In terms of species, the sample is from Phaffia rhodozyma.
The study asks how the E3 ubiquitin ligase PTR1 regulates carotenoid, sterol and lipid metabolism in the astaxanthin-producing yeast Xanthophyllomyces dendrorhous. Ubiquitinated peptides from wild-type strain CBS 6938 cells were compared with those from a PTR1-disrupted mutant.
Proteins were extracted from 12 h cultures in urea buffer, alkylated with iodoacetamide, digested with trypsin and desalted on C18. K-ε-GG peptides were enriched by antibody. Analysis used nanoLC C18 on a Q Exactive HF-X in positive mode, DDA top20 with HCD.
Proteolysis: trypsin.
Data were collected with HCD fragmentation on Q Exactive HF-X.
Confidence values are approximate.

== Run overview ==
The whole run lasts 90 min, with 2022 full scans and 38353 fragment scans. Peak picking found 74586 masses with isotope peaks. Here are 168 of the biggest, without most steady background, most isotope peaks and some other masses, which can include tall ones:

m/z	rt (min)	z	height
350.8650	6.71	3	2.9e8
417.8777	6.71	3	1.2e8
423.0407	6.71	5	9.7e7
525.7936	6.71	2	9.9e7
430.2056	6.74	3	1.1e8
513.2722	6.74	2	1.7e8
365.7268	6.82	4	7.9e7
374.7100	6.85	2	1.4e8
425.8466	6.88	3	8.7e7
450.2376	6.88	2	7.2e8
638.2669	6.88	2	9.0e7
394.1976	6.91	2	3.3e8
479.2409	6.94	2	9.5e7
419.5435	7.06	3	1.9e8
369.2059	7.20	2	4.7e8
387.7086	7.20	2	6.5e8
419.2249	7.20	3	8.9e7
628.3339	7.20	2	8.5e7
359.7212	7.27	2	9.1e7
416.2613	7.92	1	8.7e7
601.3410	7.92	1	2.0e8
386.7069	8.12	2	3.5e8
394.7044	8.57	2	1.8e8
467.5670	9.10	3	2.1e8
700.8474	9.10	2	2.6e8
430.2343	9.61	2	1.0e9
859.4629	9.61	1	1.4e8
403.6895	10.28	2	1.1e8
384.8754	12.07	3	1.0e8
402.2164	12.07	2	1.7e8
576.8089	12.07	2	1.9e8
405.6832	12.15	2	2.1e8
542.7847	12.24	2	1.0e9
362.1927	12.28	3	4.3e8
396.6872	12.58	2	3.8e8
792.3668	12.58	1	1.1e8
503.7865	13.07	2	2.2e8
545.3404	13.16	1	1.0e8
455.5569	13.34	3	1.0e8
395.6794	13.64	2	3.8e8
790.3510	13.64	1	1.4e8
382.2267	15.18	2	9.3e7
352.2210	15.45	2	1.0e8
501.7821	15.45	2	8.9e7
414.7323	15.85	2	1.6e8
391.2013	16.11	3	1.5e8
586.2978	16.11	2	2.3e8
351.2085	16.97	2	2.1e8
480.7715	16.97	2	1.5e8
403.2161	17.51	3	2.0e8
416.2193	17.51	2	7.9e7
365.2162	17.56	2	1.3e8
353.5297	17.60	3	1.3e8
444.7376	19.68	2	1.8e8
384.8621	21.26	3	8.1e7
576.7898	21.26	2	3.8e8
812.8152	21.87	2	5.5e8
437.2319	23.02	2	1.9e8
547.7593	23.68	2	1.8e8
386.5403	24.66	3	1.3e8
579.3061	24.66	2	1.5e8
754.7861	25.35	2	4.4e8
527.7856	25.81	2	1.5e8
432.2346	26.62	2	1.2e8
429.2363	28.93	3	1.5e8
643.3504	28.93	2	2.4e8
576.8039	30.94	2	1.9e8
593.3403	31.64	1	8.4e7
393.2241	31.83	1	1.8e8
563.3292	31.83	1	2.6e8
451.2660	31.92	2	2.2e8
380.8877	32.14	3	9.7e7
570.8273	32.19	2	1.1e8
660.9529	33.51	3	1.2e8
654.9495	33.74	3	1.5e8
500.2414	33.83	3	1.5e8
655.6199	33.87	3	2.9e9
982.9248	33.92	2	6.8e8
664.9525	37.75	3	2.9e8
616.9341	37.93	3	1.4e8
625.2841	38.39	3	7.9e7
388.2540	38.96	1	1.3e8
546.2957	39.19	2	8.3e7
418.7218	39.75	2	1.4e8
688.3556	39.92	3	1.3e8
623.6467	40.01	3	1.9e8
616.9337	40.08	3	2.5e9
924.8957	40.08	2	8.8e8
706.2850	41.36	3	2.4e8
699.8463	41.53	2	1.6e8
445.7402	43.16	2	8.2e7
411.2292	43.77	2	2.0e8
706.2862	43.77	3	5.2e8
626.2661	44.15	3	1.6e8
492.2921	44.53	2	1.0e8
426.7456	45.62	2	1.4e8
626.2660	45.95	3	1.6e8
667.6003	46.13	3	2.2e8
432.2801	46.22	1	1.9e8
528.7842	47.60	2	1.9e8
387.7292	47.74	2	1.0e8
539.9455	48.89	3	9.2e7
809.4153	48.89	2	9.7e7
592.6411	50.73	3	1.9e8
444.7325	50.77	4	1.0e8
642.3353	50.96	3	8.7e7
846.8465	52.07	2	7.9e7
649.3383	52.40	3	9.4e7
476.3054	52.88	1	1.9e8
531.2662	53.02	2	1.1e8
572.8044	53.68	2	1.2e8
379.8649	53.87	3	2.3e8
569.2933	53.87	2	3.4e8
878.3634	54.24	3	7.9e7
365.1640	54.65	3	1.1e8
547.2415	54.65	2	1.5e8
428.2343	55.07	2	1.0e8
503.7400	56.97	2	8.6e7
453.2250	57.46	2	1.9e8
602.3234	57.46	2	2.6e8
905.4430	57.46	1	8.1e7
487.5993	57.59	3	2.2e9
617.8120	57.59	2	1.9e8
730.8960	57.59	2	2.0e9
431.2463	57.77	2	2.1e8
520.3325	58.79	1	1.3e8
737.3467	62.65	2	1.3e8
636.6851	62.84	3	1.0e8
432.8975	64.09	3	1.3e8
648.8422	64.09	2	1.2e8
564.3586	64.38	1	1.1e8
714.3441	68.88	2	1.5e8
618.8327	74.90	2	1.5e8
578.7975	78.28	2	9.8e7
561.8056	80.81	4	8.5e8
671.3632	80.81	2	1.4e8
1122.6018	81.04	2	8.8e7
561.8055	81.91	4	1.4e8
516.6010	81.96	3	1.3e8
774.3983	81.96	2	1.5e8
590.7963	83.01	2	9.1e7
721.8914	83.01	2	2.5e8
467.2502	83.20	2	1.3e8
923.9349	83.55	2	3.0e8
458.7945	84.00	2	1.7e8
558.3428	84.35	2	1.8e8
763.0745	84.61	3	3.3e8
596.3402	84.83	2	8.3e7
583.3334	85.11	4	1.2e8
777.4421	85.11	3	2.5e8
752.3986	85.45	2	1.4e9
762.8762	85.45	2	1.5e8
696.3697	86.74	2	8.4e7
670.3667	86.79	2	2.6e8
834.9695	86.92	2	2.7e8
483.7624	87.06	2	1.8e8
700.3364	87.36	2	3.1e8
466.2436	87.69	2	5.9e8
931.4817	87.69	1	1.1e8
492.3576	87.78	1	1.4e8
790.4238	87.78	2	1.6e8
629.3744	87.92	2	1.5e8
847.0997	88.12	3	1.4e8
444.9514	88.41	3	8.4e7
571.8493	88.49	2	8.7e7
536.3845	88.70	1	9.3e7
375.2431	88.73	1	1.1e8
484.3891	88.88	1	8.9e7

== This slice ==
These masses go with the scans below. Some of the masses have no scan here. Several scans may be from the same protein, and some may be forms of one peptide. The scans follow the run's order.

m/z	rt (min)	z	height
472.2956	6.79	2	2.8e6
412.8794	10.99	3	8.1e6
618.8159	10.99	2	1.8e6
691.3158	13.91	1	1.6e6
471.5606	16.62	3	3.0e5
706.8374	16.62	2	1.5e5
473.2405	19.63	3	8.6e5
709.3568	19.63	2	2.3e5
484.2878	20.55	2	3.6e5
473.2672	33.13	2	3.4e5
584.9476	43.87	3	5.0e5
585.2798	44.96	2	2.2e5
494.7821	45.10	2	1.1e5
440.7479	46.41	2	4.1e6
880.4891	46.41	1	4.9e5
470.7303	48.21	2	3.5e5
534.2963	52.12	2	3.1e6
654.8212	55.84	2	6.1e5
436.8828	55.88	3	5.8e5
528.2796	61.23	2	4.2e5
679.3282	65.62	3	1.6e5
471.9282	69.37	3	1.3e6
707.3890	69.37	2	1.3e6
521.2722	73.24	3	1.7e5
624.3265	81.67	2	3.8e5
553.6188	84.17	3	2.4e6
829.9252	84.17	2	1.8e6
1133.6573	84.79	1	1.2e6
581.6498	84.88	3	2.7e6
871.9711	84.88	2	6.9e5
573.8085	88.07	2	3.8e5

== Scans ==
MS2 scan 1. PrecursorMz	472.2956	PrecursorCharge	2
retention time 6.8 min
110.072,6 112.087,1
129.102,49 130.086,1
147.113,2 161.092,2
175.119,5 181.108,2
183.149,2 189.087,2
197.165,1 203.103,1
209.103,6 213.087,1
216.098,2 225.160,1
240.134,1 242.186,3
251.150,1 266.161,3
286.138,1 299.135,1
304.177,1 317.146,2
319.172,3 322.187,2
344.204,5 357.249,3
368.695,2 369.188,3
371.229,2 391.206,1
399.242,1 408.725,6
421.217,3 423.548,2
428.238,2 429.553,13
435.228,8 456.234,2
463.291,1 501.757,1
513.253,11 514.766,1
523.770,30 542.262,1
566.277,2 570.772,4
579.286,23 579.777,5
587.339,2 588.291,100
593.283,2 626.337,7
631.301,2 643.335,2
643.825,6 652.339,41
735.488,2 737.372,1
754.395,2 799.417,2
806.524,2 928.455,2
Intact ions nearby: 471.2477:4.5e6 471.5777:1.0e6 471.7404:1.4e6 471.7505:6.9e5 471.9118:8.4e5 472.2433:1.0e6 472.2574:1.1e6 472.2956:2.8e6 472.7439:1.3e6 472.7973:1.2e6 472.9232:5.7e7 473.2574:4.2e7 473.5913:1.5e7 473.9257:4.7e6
Call: HAIHKPIK [90%]
Peak labels: 129.102 is y1-H2O | 110.072 is immonium H | 209.103 is b2 | 357.249 is y3 | 242.186 is y2-H2O | 181.108 is a2 | 147.113 is y1 | 322.187 is b3 | 806.524 is y7 | 587.339 is b5 | 735.488 is y6 | 399.242 is b7(2+) | 130.086 is y1-NH3 | 304.177 is b3-H2O | 463.291 is precursor-H2O(2+)
Likely co-fragmented peptide: TSQLGHGSR (2+, m/z 471.74): 175.119 is y1 | 189.087 is b2 | 317.146 is b3 | 319.172 is y3 | 456.234 is y4 | 513.253 is y5 | 626.337 is y6 | 754.395 is y7

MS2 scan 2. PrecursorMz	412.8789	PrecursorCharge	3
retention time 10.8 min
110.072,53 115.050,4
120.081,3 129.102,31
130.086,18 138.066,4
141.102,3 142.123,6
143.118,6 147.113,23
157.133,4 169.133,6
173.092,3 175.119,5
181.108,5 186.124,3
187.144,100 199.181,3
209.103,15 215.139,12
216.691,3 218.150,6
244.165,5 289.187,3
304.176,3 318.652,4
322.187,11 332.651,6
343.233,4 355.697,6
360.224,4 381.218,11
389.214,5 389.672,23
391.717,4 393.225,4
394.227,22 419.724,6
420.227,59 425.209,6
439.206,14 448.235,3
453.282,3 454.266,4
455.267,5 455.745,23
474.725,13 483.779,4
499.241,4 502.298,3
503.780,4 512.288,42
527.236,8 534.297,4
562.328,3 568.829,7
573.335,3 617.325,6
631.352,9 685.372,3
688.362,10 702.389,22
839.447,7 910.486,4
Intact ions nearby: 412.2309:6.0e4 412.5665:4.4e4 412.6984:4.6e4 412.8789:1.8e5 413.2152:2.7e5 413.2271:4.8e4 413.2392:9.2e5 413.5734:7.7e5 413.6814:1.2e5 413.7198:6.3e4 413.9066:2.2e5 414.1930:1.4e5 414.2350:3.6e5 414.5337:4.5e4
Call: HGQGFHNVAAAK [99%]
Peak labels: 110.072 is immonium H | 129.102 is y1-H2O | 389.672 is b7(2+) | 147.113 is y1 | 130.086 is y1-NH3 | 439.206 is b8(2+) | 474.725 is b9(2+) | 527.236 is b5 | 332.651 is b6(2+) | 355.697 is y7(2+) | 218.150 is y2 | 360.224 is y4 | 499.241 is a5 | 573.335 is y6 | 120.081 is immonium F | 289.187 is y3

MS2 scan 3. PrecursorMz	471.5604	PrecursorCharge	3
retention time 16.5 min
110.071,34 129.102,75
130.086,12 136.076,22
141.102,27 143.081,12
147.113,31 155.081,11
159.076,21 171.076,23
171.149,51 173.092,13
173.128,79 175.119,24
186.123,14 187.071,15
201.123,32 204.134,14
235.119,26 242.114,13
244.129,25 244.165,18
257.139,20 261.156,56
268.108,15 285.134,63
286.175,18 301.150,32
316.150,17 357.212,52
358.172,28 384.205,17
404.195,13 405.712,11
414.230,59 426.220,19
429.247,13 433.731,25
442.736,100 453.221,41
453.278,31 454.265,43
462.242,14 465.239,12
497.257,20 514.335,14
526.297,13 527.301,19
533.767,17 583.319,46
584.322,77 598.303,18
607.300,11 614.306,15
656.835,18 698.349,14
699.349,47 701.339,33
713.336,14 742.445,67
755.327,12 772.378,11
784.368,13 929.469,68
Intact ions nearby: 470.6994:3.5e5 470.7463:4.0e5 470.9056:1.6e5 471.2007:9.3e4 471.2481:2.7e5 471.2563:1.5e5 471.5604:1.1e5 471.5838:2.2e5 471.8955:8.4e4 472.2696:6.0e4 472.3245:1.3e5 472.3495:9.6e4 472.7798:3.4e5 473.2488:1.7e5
Call: EK(gg)AWADTANHR [90%]
Peak labels: 110.071 is immonium H | 175.119 is y1 | 497.257 is y4 | 426.220 is y3 | 598.303 is y5 | 713.336 is y6 | 784.368 is y7

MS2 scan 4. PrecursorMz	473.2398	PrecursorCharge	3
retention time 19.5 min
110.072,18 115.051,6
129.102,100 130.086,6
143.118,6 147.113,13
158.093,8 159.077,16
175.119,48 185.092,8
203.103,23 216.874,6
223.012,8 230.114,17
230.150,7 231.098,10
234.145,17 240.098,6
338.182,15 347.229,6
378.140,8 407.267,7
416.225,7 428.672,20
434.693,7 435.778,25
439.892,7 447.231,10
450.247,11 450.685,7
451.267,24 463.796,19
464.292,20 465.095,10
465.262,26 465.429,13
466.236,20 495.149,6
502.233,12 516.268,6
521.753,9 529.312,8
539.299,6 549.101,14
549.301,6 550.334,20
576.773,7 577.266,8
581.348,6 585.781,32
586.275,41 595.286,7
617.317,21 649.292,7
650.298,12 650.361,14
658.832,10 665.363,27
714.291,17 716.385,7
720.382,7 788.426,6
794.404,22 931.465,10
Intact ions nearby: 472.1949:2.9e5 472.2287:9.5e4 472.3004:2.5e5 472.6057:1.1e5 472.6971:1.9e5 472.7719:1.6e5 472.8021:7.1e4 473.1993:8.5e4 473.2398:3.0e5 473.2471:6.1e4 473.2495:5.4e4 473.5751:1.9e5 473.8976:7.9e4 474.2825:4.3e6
Call: TKQEHEDVLYR [99%]
Peak labels: 175.119 is y1 | 586.275 is y9-NH3(2+) | 585.781 is y9-H2O(2+) | 665.363 is y5 | 451.267 is y3 | 794.404 is y6 | 466.236 is y7(2+) | 550.334 is y4 | 110.072 is immonium H | 338.182 is y2 | 931.465 is y7 | 658.832 is y10(2+) | 521.753 is y8-H2O(2+) | 158.093 is y1-NH3 | 434.693 is b7(2+) | 230.150 is b2

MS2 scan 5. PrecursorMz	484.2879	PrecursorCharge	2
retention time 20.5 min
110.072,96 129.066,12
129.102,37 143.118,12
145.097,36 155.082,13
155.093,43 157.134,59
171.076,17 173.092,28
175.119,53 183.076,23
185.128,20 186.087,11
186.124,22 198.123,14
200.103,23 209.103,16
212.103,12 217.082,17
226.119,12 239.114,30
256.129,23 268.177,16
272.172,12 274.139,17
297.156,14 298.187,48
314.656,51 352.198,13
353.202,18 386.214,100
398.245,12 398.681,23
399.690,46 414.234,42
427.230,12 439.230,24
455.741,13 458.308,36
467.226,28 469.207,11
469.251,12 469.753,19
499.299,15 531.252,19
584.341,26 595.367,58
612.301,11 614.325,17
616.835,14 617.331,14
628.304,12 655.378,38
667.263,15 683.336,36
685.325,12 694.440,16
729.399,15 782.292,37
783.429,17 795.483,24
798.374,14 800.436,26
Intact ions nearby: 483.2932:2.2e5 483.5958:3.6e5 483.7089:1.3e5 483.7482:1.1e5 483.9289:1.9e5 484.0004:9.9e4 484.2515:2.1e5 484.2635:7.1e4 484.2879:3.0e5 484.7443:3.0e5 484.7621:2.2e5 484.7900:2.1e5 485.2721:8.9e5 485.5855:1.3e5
Call: TATVHAVIR [99%]
Peak labels: 110.072 is immonium H | 595.367 is y5 | 175.119 is y1 | 298.187 is y5(2+) | 145.097 is a2 | 458.308 is y4 | 173.092 is b2 | 795.483 is y7 | 256.129 is b3-H2O | 274.139 is b3 | 694.440 is y6 | 155.082 is b2-H2O | 398.245 is y7(2+)

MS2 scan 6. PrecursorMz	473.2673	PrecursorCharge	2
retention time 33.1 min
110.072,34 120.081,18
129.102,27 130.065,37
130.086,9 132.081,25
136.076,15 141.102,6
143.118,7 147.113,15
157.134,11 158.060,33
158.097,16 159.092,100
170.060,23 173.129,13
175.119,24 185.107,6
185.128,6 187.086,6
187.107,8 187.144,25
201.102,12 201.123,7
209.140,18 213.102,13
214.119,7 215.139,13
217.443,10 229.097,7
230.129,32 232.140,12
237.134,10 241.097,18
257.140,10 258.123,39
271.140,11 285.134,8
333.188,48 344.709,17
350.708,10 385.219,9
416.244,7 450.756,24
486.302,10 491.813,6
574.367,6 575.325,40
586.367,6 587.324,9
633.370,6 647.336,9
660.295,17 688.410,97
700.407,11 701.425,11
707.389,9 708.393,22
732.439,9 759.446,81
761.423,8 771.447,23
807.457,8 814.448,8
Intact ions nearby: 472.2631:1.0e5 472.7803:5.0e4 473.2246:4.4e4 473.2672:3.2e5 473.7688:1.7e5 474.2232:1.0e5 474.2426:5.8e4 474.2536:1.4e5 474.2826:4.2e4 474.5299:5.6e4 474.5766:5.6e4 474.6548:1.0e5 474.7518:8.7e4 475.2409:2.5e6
Call: WALK(gg)TGR [99%]
Peak labels: 159.092 is immonium W | 688.410 is y5 | 759.446 is y6 | 333.188 is y3 | 575.325 is y4 | 258.123 is b2 | 230.129 is a2 | 175.119 is y1 | 344.709 is y5(2+) | 232.140 is y2 | 157.134 is int(AL-CO) | 185.128 is int(AL)

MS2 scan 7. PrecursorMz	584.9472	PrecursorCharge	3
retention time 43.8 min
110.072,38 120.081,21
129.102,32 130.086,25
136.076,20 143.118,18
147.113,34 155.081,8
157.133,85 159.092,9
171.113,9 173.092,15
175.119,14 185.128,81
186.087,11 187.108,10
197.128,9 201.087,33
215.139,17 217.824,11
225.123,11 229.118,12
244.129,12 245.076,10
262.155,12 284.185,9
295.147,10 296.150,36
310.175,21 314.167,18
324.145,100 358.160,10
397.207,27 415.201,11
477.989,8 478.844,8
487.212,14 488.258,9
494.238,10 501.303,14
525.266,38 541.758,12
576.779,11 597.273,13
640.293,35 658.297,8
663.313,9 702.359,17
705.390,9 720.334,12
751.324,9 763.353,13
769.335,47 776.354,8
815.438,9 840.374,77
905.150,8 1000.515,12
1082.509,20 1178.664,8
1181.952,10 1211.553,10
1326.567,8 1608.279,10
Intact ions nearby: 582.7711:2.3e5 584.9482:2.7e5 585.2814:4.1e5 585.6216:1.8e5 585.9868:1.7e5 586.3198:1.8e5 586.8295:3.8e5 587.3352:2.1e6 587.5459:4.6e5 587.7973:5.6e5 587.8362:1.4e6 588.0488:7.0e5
Call: IAELDEK(gg)AEDGASYK [99%]
Peak labels: 157.133 is a2 | 185.128 is b2 | 840.374 is y8 | 769.335 is y7 | 525.266 is y5 | 640.293 is y6 | 147.113 is y1 | 201.087 is int(AE) | 129.102 is y1-H2O | 397.207 is y3 | 130.086 is y1-NH3 | 310.175 is y2 | 1082.509 is y9 | 136.076 is immonium Y | 314.167 is b3 | 173.092 is int(AE-CO) | 487.212 is int(DEK(gg)) | 597.273 is y10-H2O(2+) | 541.758 is y9(2+) | 720.334 is y12(2+) | 229.118 is int(LD) | 358.160 is int(ELD) | 245.076 is int(DE) | 1211.553 is y10 | 751.324 is y7-H2O | 1326.567 is y11

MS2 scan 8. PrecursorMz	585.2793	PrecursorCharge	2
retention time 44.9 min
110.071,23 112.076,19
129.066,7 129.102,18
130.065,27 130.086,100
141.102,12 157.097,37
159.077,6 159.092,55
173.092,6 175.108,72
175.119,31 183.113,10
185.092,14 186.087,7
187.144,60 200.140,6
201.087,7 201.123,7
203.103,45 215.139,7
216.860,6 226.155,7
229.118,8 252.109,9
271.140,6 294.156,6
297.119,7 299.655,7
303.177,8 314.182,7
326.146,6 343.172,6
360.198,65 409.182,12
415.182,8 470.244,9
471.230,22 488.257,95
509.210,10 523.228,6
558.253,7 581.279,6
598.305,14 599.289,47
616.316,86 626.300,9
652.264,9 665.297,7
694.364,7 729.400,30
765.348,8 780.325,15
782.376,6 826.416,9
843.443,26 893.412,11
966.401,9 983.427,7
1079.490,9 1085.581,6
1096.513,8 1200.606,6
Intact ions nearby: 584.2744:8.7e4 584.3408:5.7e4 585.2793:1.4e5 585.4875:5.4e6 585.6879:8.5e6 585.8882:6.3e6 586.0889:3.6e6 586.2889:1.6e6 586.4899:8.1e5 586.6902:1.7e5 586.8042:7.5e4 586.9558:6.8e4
Call: unknown

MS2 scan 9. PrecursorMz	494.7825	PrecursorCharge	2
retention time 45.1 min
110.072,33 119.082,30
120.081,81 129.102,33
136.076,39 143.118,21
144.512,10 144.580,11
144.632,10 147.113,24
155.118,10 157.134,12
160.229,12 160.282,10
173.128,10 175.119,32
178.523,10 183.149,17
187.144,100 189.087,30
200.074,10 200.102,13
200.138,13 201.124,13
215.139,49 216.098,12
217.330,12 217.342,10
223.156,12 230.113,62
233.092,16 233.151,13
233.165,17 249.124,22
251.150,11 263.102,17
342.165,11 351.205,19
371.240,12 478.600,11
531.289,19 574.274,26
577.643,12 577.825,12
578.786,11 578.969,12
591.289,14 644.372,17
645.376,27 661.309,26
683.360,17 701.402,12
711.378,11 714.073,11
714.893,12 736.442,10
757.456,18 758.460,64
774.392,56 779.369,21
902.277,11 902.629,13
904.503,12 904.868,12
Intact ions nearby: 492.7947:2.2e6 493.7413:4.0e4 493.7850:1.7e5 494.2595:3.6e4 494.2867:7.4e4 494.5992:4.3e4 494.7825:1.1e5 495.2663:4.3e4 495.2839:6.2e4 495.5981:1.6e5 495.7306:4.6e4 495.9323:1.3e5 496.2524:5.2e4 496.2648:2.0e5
Call: not identified

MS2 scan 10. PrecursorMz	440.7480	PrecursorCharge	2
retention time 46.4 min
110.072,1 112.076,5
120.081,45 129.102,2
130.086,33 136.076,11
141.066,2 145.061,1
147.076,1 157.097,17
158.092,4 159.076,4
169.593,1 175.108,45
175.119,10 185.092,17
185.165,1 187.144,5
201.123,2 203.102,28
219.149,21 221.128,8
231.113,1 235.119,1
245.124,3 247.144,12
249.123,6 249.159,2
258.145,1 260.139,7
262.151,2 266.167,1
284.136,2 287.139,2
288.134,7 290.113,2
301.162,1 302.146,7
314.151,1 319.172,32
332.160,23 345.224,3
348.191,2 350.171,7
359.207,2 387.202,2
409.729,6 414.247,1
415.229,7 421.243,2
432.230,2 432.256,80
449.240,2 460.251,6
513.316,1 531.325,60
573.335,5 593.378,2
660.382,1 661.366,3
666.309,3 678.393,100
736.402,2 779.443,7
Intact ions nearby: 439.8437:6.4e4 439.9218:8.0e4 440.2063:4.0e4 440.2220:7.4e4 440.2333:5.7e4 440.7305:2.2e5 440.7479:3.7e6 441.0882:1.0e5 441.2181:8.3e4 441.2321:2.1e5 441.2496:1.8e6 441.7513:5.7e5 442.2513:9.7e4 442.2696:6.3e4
Call: TTFVLGSR [99%]
Peak labels: 678.393 is y6 | 432.256 is y4 | 531.325 is y5 | 120.081 is immonium F | 175.108 is a2 | 319.172 is y3 | 203.102 is b2 | 332.160 is b3-H2O | 219.149 is int(FV-CO) | 185.092 is b2-H2O | 247.144 is int(FV) | 175.119 is y1 | 221.128 is int(TF-CO) | 415.229 is y4-NH3 | 350.171 is b3 | 302.146 is y3-NH3 | 779.443 is y7 | 249.123 is int(TF) | 158.092 is y1-NH3 | 661.366 is y6-NH3 | 245.124 is y2-NH3 | 262.151 is y2 | 449.240 is b4 | 348.191 is int(TFV) | 421.243 is a4 | 432.230 is precursor-NH3(2+) | 414.247 is y4-H2O | 231.113 is int(TF-H2O) | 660.382 is y6-H2O | 258.145 is int(LGS) | 301.162 is y3-H2O | 513.316 is y5-H2O | 145.061 is int(GS) | 266.167 is y5(2+)

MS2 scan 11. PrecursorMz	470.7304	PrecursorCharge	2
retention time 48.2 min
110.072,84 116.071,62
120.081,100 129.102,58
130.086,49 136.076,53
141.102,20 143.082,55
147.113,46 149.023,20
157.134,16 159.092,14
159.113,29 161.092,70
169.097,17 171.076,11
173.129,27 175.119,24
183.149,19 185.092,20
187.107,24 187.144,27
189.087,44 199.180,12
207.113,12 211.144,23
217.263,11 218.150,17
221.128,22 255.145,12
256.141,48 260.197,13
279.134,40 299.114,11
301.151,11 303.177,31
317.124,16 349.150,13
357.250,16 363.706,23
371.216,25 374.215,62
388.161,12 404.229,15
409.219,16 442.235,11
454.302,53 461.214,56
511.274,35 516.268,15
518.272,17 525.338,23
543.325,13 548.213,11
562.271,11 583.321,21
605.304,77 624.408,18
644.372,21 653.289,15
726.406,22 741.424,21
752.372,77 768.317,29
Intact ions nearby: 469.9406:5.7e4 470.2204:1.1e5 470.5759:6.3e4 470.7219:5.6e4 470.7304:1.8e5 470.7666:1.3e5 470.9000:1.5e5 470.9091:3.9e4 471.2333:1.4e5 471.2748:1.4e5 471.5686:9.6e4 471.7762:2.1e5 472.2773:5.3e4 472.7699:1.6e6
Call: STFSNWAK [99%]
Peak labels: 120.081 is immonium F | 605.304 is y5 | 752.372 is y6 | 161.092 is a2 | 129.102 is y1-H2O | 130.086 is y1-NH3 | 147.113 is y1 | 189.087 is b2 | 218.150 is y2 | 518.272 is y4 | 404.229 is y3 | 159.092 is immonium W | 349.150 is int(FSN) | 388.161 is int(SNW) | 171.076 is b2-H2O

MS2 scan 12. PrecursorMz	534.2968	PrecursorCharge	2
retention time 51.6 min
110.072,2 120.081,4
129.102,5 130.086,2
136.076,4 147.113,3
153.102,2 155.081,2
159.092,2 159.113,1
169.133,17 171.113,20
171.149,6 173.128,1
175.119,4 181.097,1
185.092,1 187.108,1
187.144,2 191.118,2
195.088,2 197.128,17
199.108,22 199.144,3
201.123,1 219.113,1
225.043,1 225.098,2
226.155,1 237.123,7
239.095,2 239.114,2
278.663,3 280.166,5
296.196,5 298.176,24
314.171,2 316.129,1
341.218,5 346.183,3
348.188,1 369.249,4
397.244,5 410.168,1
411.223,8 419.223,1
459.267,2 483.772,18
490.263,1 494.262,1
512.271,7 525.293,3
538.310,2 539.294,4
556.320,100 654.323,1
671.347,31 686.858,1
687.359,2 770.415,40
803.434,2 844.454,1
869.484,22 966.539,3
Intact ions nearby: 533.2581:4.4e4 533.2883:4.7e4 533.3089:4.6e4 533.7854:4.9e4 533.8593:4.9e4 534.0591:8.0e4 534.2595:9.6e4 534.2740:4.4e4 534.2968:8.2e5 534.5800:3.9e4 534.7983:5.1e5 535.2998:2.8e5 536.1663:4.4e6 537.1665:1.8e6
Call: TPVVDPLGNR [99%]
Peak labels: 556.320 is y5 | 770.415 is y7 | 671.347 is y6 | 298.176 is b3 | 869.484 is y8 | 199.108 is b2 | 171.113 is a2 | 483.772 is y9(2+) | 197.128 is int(PV) | 169.133 is int(PV-CO) | 411.223 is int(PVVD) | 512.271 is b5 | 171.149 is int(VV-CO) | 280.166 is b3-H2O | 397.244 is b4 | 296.196 is int(PVV) | 175.119 is y1 | 539.294 is y5-NH3 | 369.249 is a4 | 346.183 is y3 | 966.539 is y9 | 278.663 is y5(2+) | 525.293 is precursor-H2O(2+) | 199.144 is int(VV) | 459.267 is y4 | 314.171 is int(VVD) | 181.097 is b2-H2O | 654.323 is y6-NH3 | 494.262 is b5-H2O

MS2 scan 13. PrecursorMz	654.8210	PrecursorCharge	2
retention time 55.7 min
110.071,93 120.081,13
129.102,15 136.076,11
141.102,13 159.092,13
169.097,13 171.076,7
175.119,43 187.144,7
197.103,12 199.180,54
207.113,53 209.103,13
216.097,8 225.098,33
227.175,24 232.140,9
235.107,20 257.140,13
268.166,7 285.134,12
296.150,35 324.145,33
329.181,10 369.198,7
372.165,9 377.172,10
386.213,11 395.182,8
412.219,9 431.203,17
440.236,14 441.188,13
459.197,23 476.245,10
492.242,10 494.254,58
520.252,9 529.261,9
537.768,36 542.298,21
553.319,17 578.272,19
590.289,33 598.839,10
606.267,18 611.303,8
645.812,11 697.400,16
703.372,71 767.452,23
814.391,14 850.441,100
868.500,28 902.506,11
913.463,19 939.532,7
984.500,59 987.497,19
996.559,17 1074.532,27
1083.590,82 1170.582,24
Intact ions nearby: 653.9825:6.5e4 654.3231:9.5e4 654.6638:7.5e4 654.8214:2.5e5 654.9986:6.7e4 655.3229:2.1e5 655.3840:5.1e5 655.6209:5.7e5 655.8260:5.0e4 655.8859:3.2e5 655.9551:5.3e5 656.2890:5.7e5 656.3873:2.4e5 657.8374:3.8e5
Call: SFSHFLNATER [99%]
Peak labels: 850.441 is y7 | 110.071 is immonium H | 703.372 is y6 | 494.254 is y8(2+) | 207.113 is a2 | 175.119 is y1 | 537.768 is y9(2+) | 590.289 is y5 | 225.098 is int(SH) | 1074.532 is y9 | 459.197 is b4 | 235.107 is b2 | 578.272 is a5 | 987.497 is y8 | 606.267 is b5 | 431.203 is a4 | 441.188 is b4-H2O | 120.081 is immonium F | 257.140 is int(HF-CO) | 197.103 is int(SH-CO) | 285.134 is int(HF) | 645.812 is precursor-H2O(2+) | 476.245 is y4 | 372.165 is int(FSH) | 529.261 is y9-NH3(2+) | 611.303 is y10(2+)
Likely co-fragmented peptide: ILSGATLTLAHGR (2+, m/z 655.38): 227.175 is b2 | 232.140 is y2 | 369.198 is y3 | 440.236 is y4 | 553.319 is y5 | 767.452 is y7 | 868.500 is y8 | 939.532 is y9 | 996.559 is y10 | 1083.590 is y11

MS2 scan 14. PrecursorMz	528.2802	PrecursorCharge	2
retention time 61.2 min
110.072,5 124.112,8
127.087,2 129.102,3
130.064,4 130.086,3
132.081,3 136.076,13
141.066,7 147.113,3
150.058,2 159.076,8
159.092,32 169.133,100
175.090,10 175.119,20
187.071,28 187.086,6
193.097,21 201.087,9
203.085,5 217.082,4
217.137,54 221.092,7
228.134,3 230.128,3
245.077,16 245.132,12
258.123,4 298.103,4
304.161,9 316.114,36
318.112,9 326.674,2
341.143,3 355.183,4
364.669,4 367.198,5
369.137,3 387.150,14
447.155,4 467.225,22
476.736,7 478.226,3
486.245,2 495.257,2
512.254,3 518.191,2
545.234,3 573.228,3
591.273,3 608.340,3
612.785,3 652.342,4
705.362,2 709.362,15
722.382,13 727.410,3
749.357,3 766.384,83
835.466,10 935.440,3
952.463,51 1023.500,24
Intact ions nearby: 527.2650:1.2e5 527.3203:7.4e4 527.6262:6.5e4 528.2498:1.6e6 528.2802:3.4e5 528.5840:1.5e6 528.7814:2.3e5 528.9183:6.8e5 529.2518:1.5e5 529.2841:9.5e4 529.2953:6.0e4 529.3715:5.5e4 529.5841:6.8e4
Call: GYINLQGYK [90%]
Peak labels: 193.097 is a2 | 136.076 is immonium Y | 722.382 is y6 | 835.466 is y7 | 221.092 is b2 | 367.198 is y3 | 608.340 is y5 | 129.102 is y1-H2O | 147.113 is y1 | 130.086 is y1-NH3 | 478.226 is y4-NH3 | 495.257 is y4 | 705.362 is y6-NH3

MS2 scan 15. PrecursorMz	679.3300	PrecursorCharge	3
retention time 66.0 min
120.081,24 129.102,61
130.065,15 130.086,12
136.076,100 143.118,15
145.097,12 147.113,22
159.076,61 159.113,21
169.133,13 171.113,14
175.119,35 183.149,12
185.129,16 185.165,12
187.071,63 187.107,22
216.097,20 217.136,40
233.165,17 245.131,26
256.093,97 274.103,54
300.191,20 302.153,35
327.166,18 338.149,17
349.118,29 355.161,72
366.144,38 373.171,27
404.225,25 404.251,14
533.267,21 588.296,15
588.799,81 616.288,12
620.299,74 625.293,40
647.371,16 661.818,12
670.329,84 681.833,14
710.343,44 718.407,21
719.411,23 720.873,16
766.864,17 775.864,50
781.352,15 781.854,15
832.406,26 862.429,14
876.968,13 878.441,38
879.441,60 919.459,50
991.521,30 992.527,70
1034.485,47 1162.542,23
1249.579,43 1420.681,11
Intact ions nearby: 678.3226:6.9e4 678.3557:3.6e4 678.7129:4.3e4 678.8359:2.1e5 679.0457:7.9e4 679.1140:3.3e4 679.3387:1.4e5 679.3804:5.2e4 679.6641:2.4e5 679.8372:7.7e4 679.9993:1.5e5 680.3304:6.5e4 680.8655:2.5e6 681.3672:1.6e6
Call: DASVLMGLSQDGK(gg)SETQR [99%]
Peak labels: 256.093 is b3-H2O | 620.299 is y5 | 355.161 is b4-H2O | 187.071 is b2 | 159.076 is a2 | 274.103 is b3 | 919.459 is y7 | 775.864 is y13(2+) | 1034.485 is y8 | 710.343 is y12(2+) | 1249.579 is y10 | 217.136 is int(LM-CO) | 625.293 is y10(2+) | 302.153 is int(LMG) | 175.119 is y1 | 373.171 is b4 | 832.406 is y14(2+) | 245.131 is int(LM) | 404.225 is y3 | 1162.542 is y9 | 187.107 is int(SV) | 159.113 is int(SV-CO) | 533.267 is y4 | 216.097 is int(SQ) | 300.191 is int(SVL) | 766.864 is y13-H2O(2+) | 143.118 is int(GL-CO) | 588.296 is y15(3+) | 681.833 is y11(2+) | 862.429 is y6 | 171.113 is int(GL) | 616.288 is y10-H2O(2+)

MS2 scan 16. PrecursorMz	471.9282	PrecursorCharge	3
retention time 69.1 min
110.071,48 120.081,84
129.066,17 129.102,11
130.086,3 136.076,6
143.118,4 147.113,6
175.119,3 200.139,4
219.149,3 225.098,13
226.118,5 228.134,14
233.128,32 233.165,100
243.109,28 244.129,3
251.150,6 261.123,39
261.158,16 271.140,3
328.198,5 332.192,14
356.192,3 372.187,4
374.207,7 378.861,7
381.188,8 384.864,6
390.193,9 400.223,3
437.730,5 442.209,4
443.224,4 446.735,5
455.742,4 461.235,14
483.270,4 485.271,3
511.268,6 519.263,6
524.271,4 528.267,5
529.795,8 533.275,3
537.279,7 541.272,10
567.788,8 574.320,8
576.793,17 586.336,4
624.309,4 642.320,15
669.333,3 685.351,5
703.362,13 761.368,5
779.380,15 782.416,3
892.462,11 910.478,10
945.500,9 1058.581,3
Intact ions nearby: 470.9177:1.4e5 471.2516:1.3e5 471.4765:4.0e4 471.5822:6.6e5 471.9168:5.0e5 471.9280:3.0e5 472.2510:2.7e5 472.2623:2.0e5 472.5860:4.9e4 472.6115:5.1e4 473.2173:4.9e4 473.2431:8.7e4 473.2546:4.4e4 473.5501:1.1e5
Call: GAGGILK(gg)EIEANK [99%]
Peak labels: 243.109 is b4 | 129.066 is b2 | 261.158 is y2 | 461.235 is y4 | 228.134 is int(GGI) | 332.192 is y3 | 703.362 is y6 | 225.098 is b4-H2O | 129.102 is y1-H2O | 945.500 is y7 | 529.795 is y8(2+) | 574.320 is y5 | 147.113 is y1 | 685.351 is y6-H2O | 328.198 is a5 | 586.336 is y9(2+) | 443.224 is y4-H2O | 485.271 is int(LK(gg)E) | 356.192 is b5 | 130.086 is y1-NH3 | 244.129 is y2-NH3 | 1058.581 is y8

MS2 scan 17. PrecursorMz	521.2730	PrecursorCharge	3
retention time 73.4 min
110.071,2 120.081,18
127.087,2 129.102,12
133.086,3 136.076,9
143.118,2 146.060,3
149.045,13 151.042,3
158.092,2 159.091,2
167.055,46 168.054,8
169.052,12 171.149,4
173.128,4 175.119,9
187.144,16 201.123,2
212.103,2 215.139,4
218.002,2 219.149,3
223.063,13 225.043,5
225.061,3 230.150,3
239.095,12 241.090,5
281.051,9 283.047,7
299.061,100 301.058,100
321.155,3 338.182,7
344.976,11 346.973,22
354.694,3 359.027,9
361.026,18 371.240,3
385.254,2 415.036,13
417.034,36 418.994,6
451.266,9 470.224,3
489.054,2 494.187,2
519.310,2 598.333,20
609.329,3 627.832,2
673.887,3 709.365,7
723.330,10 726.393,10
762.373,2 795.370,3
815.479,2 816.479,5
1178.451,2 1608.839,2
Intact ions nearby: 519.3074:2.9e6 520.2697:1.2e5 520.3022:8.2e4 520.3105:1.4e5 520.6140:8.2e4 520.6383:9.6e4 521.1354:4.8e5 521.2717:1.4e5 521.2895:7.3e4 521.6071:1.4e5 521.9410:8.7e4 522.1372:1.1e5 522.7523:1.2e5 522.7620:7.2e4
Call: TKYNTDIQFLYR [99%]
Peak labels: 598.333 is y4 | 120.081 is immonium F | 723.330 is b6 | 726.393 is y5 | 175.119 is y1 | 136.076 is immonium Y | 451.266 is y3 | 338.182 is y2 | 709.365 is y5-NH3 | 230.150 is b2 | 321.155 is y2-NH3 | 158.092 is y1-NH3

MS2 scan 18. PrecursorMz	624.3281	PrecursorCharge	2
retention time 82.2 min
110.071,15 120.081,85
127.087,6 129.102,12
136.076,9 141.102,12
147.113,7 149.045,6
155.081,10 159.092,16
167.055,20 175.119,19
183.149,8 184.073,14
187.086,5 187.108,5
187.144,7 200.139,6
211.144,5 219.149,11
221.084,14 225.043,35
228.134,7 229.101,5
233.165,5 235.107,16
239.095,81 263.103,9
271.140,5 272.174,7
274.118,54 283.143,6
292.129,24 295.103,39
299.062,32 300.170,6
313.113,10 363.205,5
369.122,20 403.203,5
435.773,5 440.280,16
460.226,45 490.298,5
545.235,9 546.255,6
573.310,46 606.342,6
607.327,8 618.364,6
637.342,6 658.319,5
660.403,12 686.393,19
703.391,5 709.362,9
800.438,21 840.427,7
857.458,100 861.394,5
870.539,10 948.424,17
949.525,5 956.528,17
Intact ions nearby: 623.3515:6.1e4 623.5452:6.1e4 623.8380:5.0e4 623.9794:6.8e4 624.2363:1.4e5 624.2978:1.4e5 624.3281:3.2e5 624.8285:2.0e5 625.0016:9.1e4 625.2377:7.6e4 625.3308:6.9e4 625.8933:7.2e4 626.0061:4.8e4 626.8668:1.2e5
Call: GSFVGNLLGNNR [99%]
Peak labels: 857.458 is y8 | 120.081 is immonium F | 274.118 is b3-H2O | 573.310 is y5 | 460.226 is y4 | 292.129 is b3 | 800.438 is y7 | 175.119 is y1 | 686.393 is y6 | 956.528 is y9 | 235.107 is int(SF) | 545.235 is b6-NH3 | 840.427 is y8-NH3 | 228.134 is int(NL) | 200.139 is int(NL-CO) | 271.140 is int(VGN) | 403.203 is y3 | 658.319 is b7-NH3

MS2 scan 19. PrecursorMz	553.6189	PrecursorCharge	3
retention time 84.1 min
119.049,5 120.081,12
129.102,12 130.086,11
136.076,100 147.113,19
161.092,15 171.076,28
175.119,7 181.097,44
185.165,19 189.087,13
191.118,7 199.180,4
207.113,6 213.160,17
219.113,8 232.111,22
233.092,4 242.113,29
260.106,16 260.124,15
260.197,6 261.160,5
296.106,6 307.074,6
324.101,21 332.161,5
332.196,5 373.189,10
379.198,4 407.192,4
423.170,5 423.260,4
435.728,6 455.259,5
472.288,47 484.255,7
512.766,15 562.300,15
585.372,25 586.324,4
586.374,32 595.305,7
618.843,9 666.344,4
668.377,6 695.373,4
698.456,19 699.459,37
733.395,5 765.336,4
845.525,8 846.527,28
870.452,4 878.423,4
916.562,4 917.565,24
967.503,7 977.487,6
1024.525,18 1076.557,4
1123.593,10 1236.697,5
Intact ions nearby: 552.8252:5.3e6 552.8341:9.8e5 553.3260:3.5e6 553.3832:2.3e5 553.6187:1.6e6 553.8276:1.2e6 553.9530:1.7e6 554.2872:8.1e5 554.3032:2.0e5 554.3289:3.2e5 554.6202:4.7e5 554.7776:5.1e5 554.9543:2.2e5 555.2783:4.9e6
Call: YC(cam)VLVGPHFYYLK [99%]
Peak labels: 136.076 is immonium Y | 324.101 is b2 | 147.113 is y1 | 1024.525 is y8 | 512.766 is y8(2+) | 562.300 is y9(2+) | 120.081 is immonium F | 129.102 is y1-H2O | 130.086 is y1-NH3 | 1123.593 is y9 | 373.189 is int(C(cam)VL) | 618.843 is y10(2+) | 967.503 is y7 | 484.255 is y7(2+) | 260.197 is y2 | 668.377 is y11(2+) | 296.106 is a2 | 435.728 is y6(2+) | 733.395 is y5 | 423.170 is b3 | 870.452 is y6 | 423.260 is y3 | 586.324 is y4

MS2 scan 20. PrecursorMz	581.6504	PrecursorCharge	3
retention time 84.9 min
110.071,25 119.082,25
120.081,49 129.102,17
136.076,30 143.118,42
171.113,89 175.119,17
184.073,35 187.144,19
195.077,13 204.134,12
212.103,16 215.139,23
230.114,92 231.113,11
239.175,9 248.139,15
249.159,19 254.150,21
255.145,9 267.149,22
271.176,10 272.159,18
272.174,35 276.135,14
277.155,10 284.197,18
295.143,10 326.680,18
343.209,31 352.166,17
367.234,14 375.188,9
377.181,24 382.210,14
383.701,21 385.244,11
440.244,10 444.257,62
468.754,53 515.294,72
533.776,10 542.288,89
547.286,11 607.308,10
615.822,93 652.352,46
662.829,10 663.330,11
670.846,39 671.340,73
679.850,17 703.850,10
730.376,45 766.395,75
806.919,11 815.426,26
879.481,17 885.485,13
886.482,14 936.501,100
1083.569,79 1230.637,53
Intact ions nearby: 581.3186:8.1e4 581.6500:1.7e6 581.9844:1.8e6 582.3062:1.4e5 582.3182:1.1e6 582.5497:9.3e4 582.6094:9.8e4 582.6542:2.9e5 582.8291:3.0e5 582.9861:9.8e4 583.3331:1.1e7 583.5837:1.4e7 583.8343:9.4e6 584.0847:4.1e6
Call: IGLTQFFGINHATAPR [99%]
Peak labels: 936.501 is y9 | 615.822 is y11(2+) | 230.114 is int(TQ) | 542.288 is y10(2+) | 171.113 is b2 | 1083.569 is y10 | 766.395 is y7 | 671.340 is y12-NH3(2+) | 515.294 is y5 | 444.257 is y4 | 468.754 is y9(2+) | 1230.637 is y11 | 120.081 is immonium F | 652.352 is y6 | 730.376 is y13(2+) | 143.118 is a2 | 670.846 is y12-H2O(2+) | 272.174 is y2 | 343.209 is y3 | 815.426 is y15(2+) | 110.071 is immonium H | 377.181 is int(TQF) | 215.139 is int(LT) | 267.149 is int(FF-CO) | 254.150 is int(GLT-H2O) | 383.701 is y7(2+) | 187.144 is int(LT-CO) | 284.197 is b3 | 326.680 is y6(2+) | 272.159 is int(GLT) | 679.850 is y12(2+) | 175.119 is y1 | 879.481 is y8 | 352.166 is int(FFG) | 212.103 is int(TQ-H2O) | 248.139 is int(QF-CO) | 276.135 is int(QF) | 367.234 is b4-H2O | 806.919 is y15-NH3(2+) | 385.244 is b4 | 295.143 is int(FF) | 607.308 is y11-NH3(2+) | 533.776 is y10-NH3(2+) | 440.244 is y8(2+) | 255.145 is y2-NH3 | 375.188 is y7-NH3(2+)

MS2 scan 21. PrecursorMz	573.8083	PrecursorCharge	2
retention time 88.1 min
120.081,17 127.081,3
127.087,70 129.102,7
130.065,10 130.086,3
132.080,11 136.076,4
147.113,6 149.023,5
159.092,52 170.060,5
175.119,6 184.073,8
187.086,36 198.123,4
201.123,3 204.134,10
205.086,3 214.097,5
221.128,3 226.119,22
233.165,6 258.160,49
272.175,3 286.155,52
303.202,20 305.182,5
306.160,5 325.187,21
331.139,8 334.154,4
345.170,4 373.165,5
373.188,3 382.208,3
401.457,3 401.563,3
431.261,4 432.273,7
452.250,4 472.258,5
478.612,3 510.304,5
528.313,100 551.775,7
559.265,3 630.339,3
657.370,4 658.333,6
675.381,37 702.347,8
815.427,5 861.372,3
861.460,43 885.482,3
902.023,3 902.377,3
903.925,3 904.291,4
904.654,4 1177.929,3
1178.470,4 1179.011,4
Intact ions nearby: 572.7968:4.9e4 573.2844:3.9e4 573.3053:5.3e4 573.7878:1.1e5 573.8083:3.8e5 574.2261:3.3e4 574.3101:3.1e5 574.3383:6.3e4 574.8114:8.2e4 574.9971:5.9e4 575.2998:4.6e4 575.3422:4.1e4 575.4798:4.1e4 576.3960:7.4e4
Call: VWWFPQVGK [99%]
Peak labels: 528.313 is y5 | 159.092 is immonium W | 286.155 is b2 | 258.160 is a2 | 861.460 is y7 | 675.381 is y6 | 226.119 is int(PQ) | 325.187 is int(PQV) | 303.202 is y3 | 120.081 is immonium F | 204.134 is y2 | 129.102 is y1-H2O | 147.113 is y1 | 373.165 is int(WW) | 306.160 is int(WF-CO) | 472.258 is int(FPQV) | 334.154 is int(WF) | 345.170 is int(WW-CO) | 431.261 is y4 | 198.123 is int(PQ-CO) | 373.188 is int(FPQ) | 382.208 is int(PQVG) | 130.086 is y1-NH3 | 559.265 is int(WFPQ)

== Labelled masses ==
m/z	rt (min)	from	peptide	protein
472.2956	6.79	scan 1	HAIHKPIK	RP-S13, rpsM (A0A0F7SIK2)
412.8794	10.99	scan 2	HGQGFHNVAAAK	Predicted phosphoglycerate mutase (A0A0F7SMA4)
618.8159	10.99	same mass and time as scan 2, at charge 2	HGQGFHNVAAAK	Predicted phosphoglycerate mutase (A0A0F7SMA4)
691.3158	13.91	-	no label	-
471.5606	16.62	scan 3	EK(gg)AWADTANHR	Predicted phosphoglycerate mutase (A0A0F7SMA4)
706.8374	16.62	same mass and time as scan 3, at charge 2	EK(gg)AWADTANHR	Predicted phosphoglycerate mutase (A0A0F7SMA4)
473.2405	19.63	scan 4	TKQEHEDVLYR	Sterile alpha motif, type 2 (A0A0F7SWL7)
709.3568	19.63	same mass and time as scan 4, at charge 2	TKQEHEDVLYR	Sterile alpha motif, type 2 (A0A0F7SWL7)
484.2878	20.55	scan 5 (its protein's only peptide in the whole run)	TATVHAVIR	Origin recognition complex subunit 1 (A0A0F7SUS1) (rests on one peptide)
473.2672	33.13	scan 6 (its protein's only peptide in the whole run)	WALK(gg)TGR	MVK (rests on one peptide)
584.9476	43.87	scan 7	IAELDEK(gg)AEDGASYK	Predicted phosphoglycerate mutase (A0A0F7SMA4)
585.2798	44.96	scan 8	no label	-
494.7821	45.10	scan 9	no label	-
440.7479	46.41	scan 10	TTFVLGSR	Porphobilinogen deaminase (A0A0F7SGT8)
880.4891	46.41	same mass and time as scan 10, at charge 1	TTFVLGSR	Porphobilinogen deaminase (A0A0F7SGT8)
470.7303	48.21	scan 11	STFSNWAK	D-arabinono-1,4-lactone oxidase (A0A0F7SXS5)
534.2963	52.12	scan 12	TPVVDPLGNR	RP-S13, rpsM (A0A0F7SIK2)
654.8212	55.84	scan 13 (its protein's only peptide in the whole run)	SFSHFLNATER	Nuclear cap-binding complex, subunit NCBP1/CBP80 (A0A0F7SP02) (rests on one peptide)
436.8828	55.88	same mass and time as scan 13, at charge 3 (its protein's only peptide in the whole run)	SFSHFLNATER	Nuclear cap-binding complex, subunit NCBP1/CBP80 (A0A0F7SP02) (rests on one peptide)
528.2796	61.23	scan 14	GYINLQGYK	Sterile alpha motif, type 2 (A0A0F7SWL7)
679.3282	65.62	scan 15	DASVLMGLSQDGK(gg)SETQR	Sterile alpha motif, type 2 (A0A0F7SWL7)
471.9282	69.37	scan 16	GAGGILK(gg)EIEANK	Porphobilinogen deaminase (A0A0F7SGT8)
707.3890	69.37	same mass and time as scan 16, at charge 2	GAGGILK(gg)EIEANK	Porphobilinogen deaminase (A0A0F7SGT8)
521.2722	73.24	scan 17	TKYNTDIQFLYR	RP-S13, rpsM (A0A0F7SIK2)
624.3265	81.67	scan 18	GSFVGNLLGNNR	Sterile alpha motif, type 2 (A0A0F7SWL7)
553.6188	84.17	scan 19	YC(cam)VLVGPHFYYLK	Sterile alpha motif, type 2 (A0A0F7SWL7)
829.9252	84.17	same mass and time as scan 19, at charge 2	YC(cam)VLVGPHFYYLK	Sterile alpha motif, type 2 (A0A0F7SWL7)
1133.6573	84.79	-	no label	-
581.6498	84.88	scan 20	IGLTQFFGINHATAPR	RP-S13, rpsM (A0A0F7SIK2)
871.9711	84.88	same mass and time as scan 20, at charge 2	IGLTQFFGINHATAPR	RP-S13, rpsM (A0A0F7SIK2)
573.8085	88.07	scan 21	VWWFPQVGK	D-arabinono-1,4-lactone oxidase (A0A0F7SXS5)

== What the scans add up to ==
- Scans 1, 12, 17 and 20: 4 peptides of RP-S13, rpsM (A0A0F7SIK2, Phaffia rhodozyma). These scans cover residues 16-31, 71-80, 113-124 and 133-140 of its 190 residues.
- Scans 2, 3 and 7: 3 peptides of Predicted phosphoglycerate mutase (A0A0F7SMA4, Phaffia rhodozyma). These scans cover residues 47-61, 68-79 and 179-189 of its 283 residues.
- Scans 4, 14, 15, 18 and 19: 5 peptides of Sterile alpha motif, type 2 (A0A0F7SWL7, Phaffia rhodozyma). These scans cover residues 851-862, 971-983, 992-1000, 1102-1119 and 1221-1231 of its 1273 residues.
- Scans 10 and 16: 2 peptides of Porphobilinogen deaminase (A0A0F7SGT8, Phaffia rhodozyma). These scans cover residues 10-17 and 338-350 of its 357 residues.
- Scans 11 and 21: 2 peptides of D-arabinono-1,4-lactone oxidase (A0A0F7SXS5, Phaffia rhodozyma). These scans cover residues 30-37 and 242-250 of its 488 residues.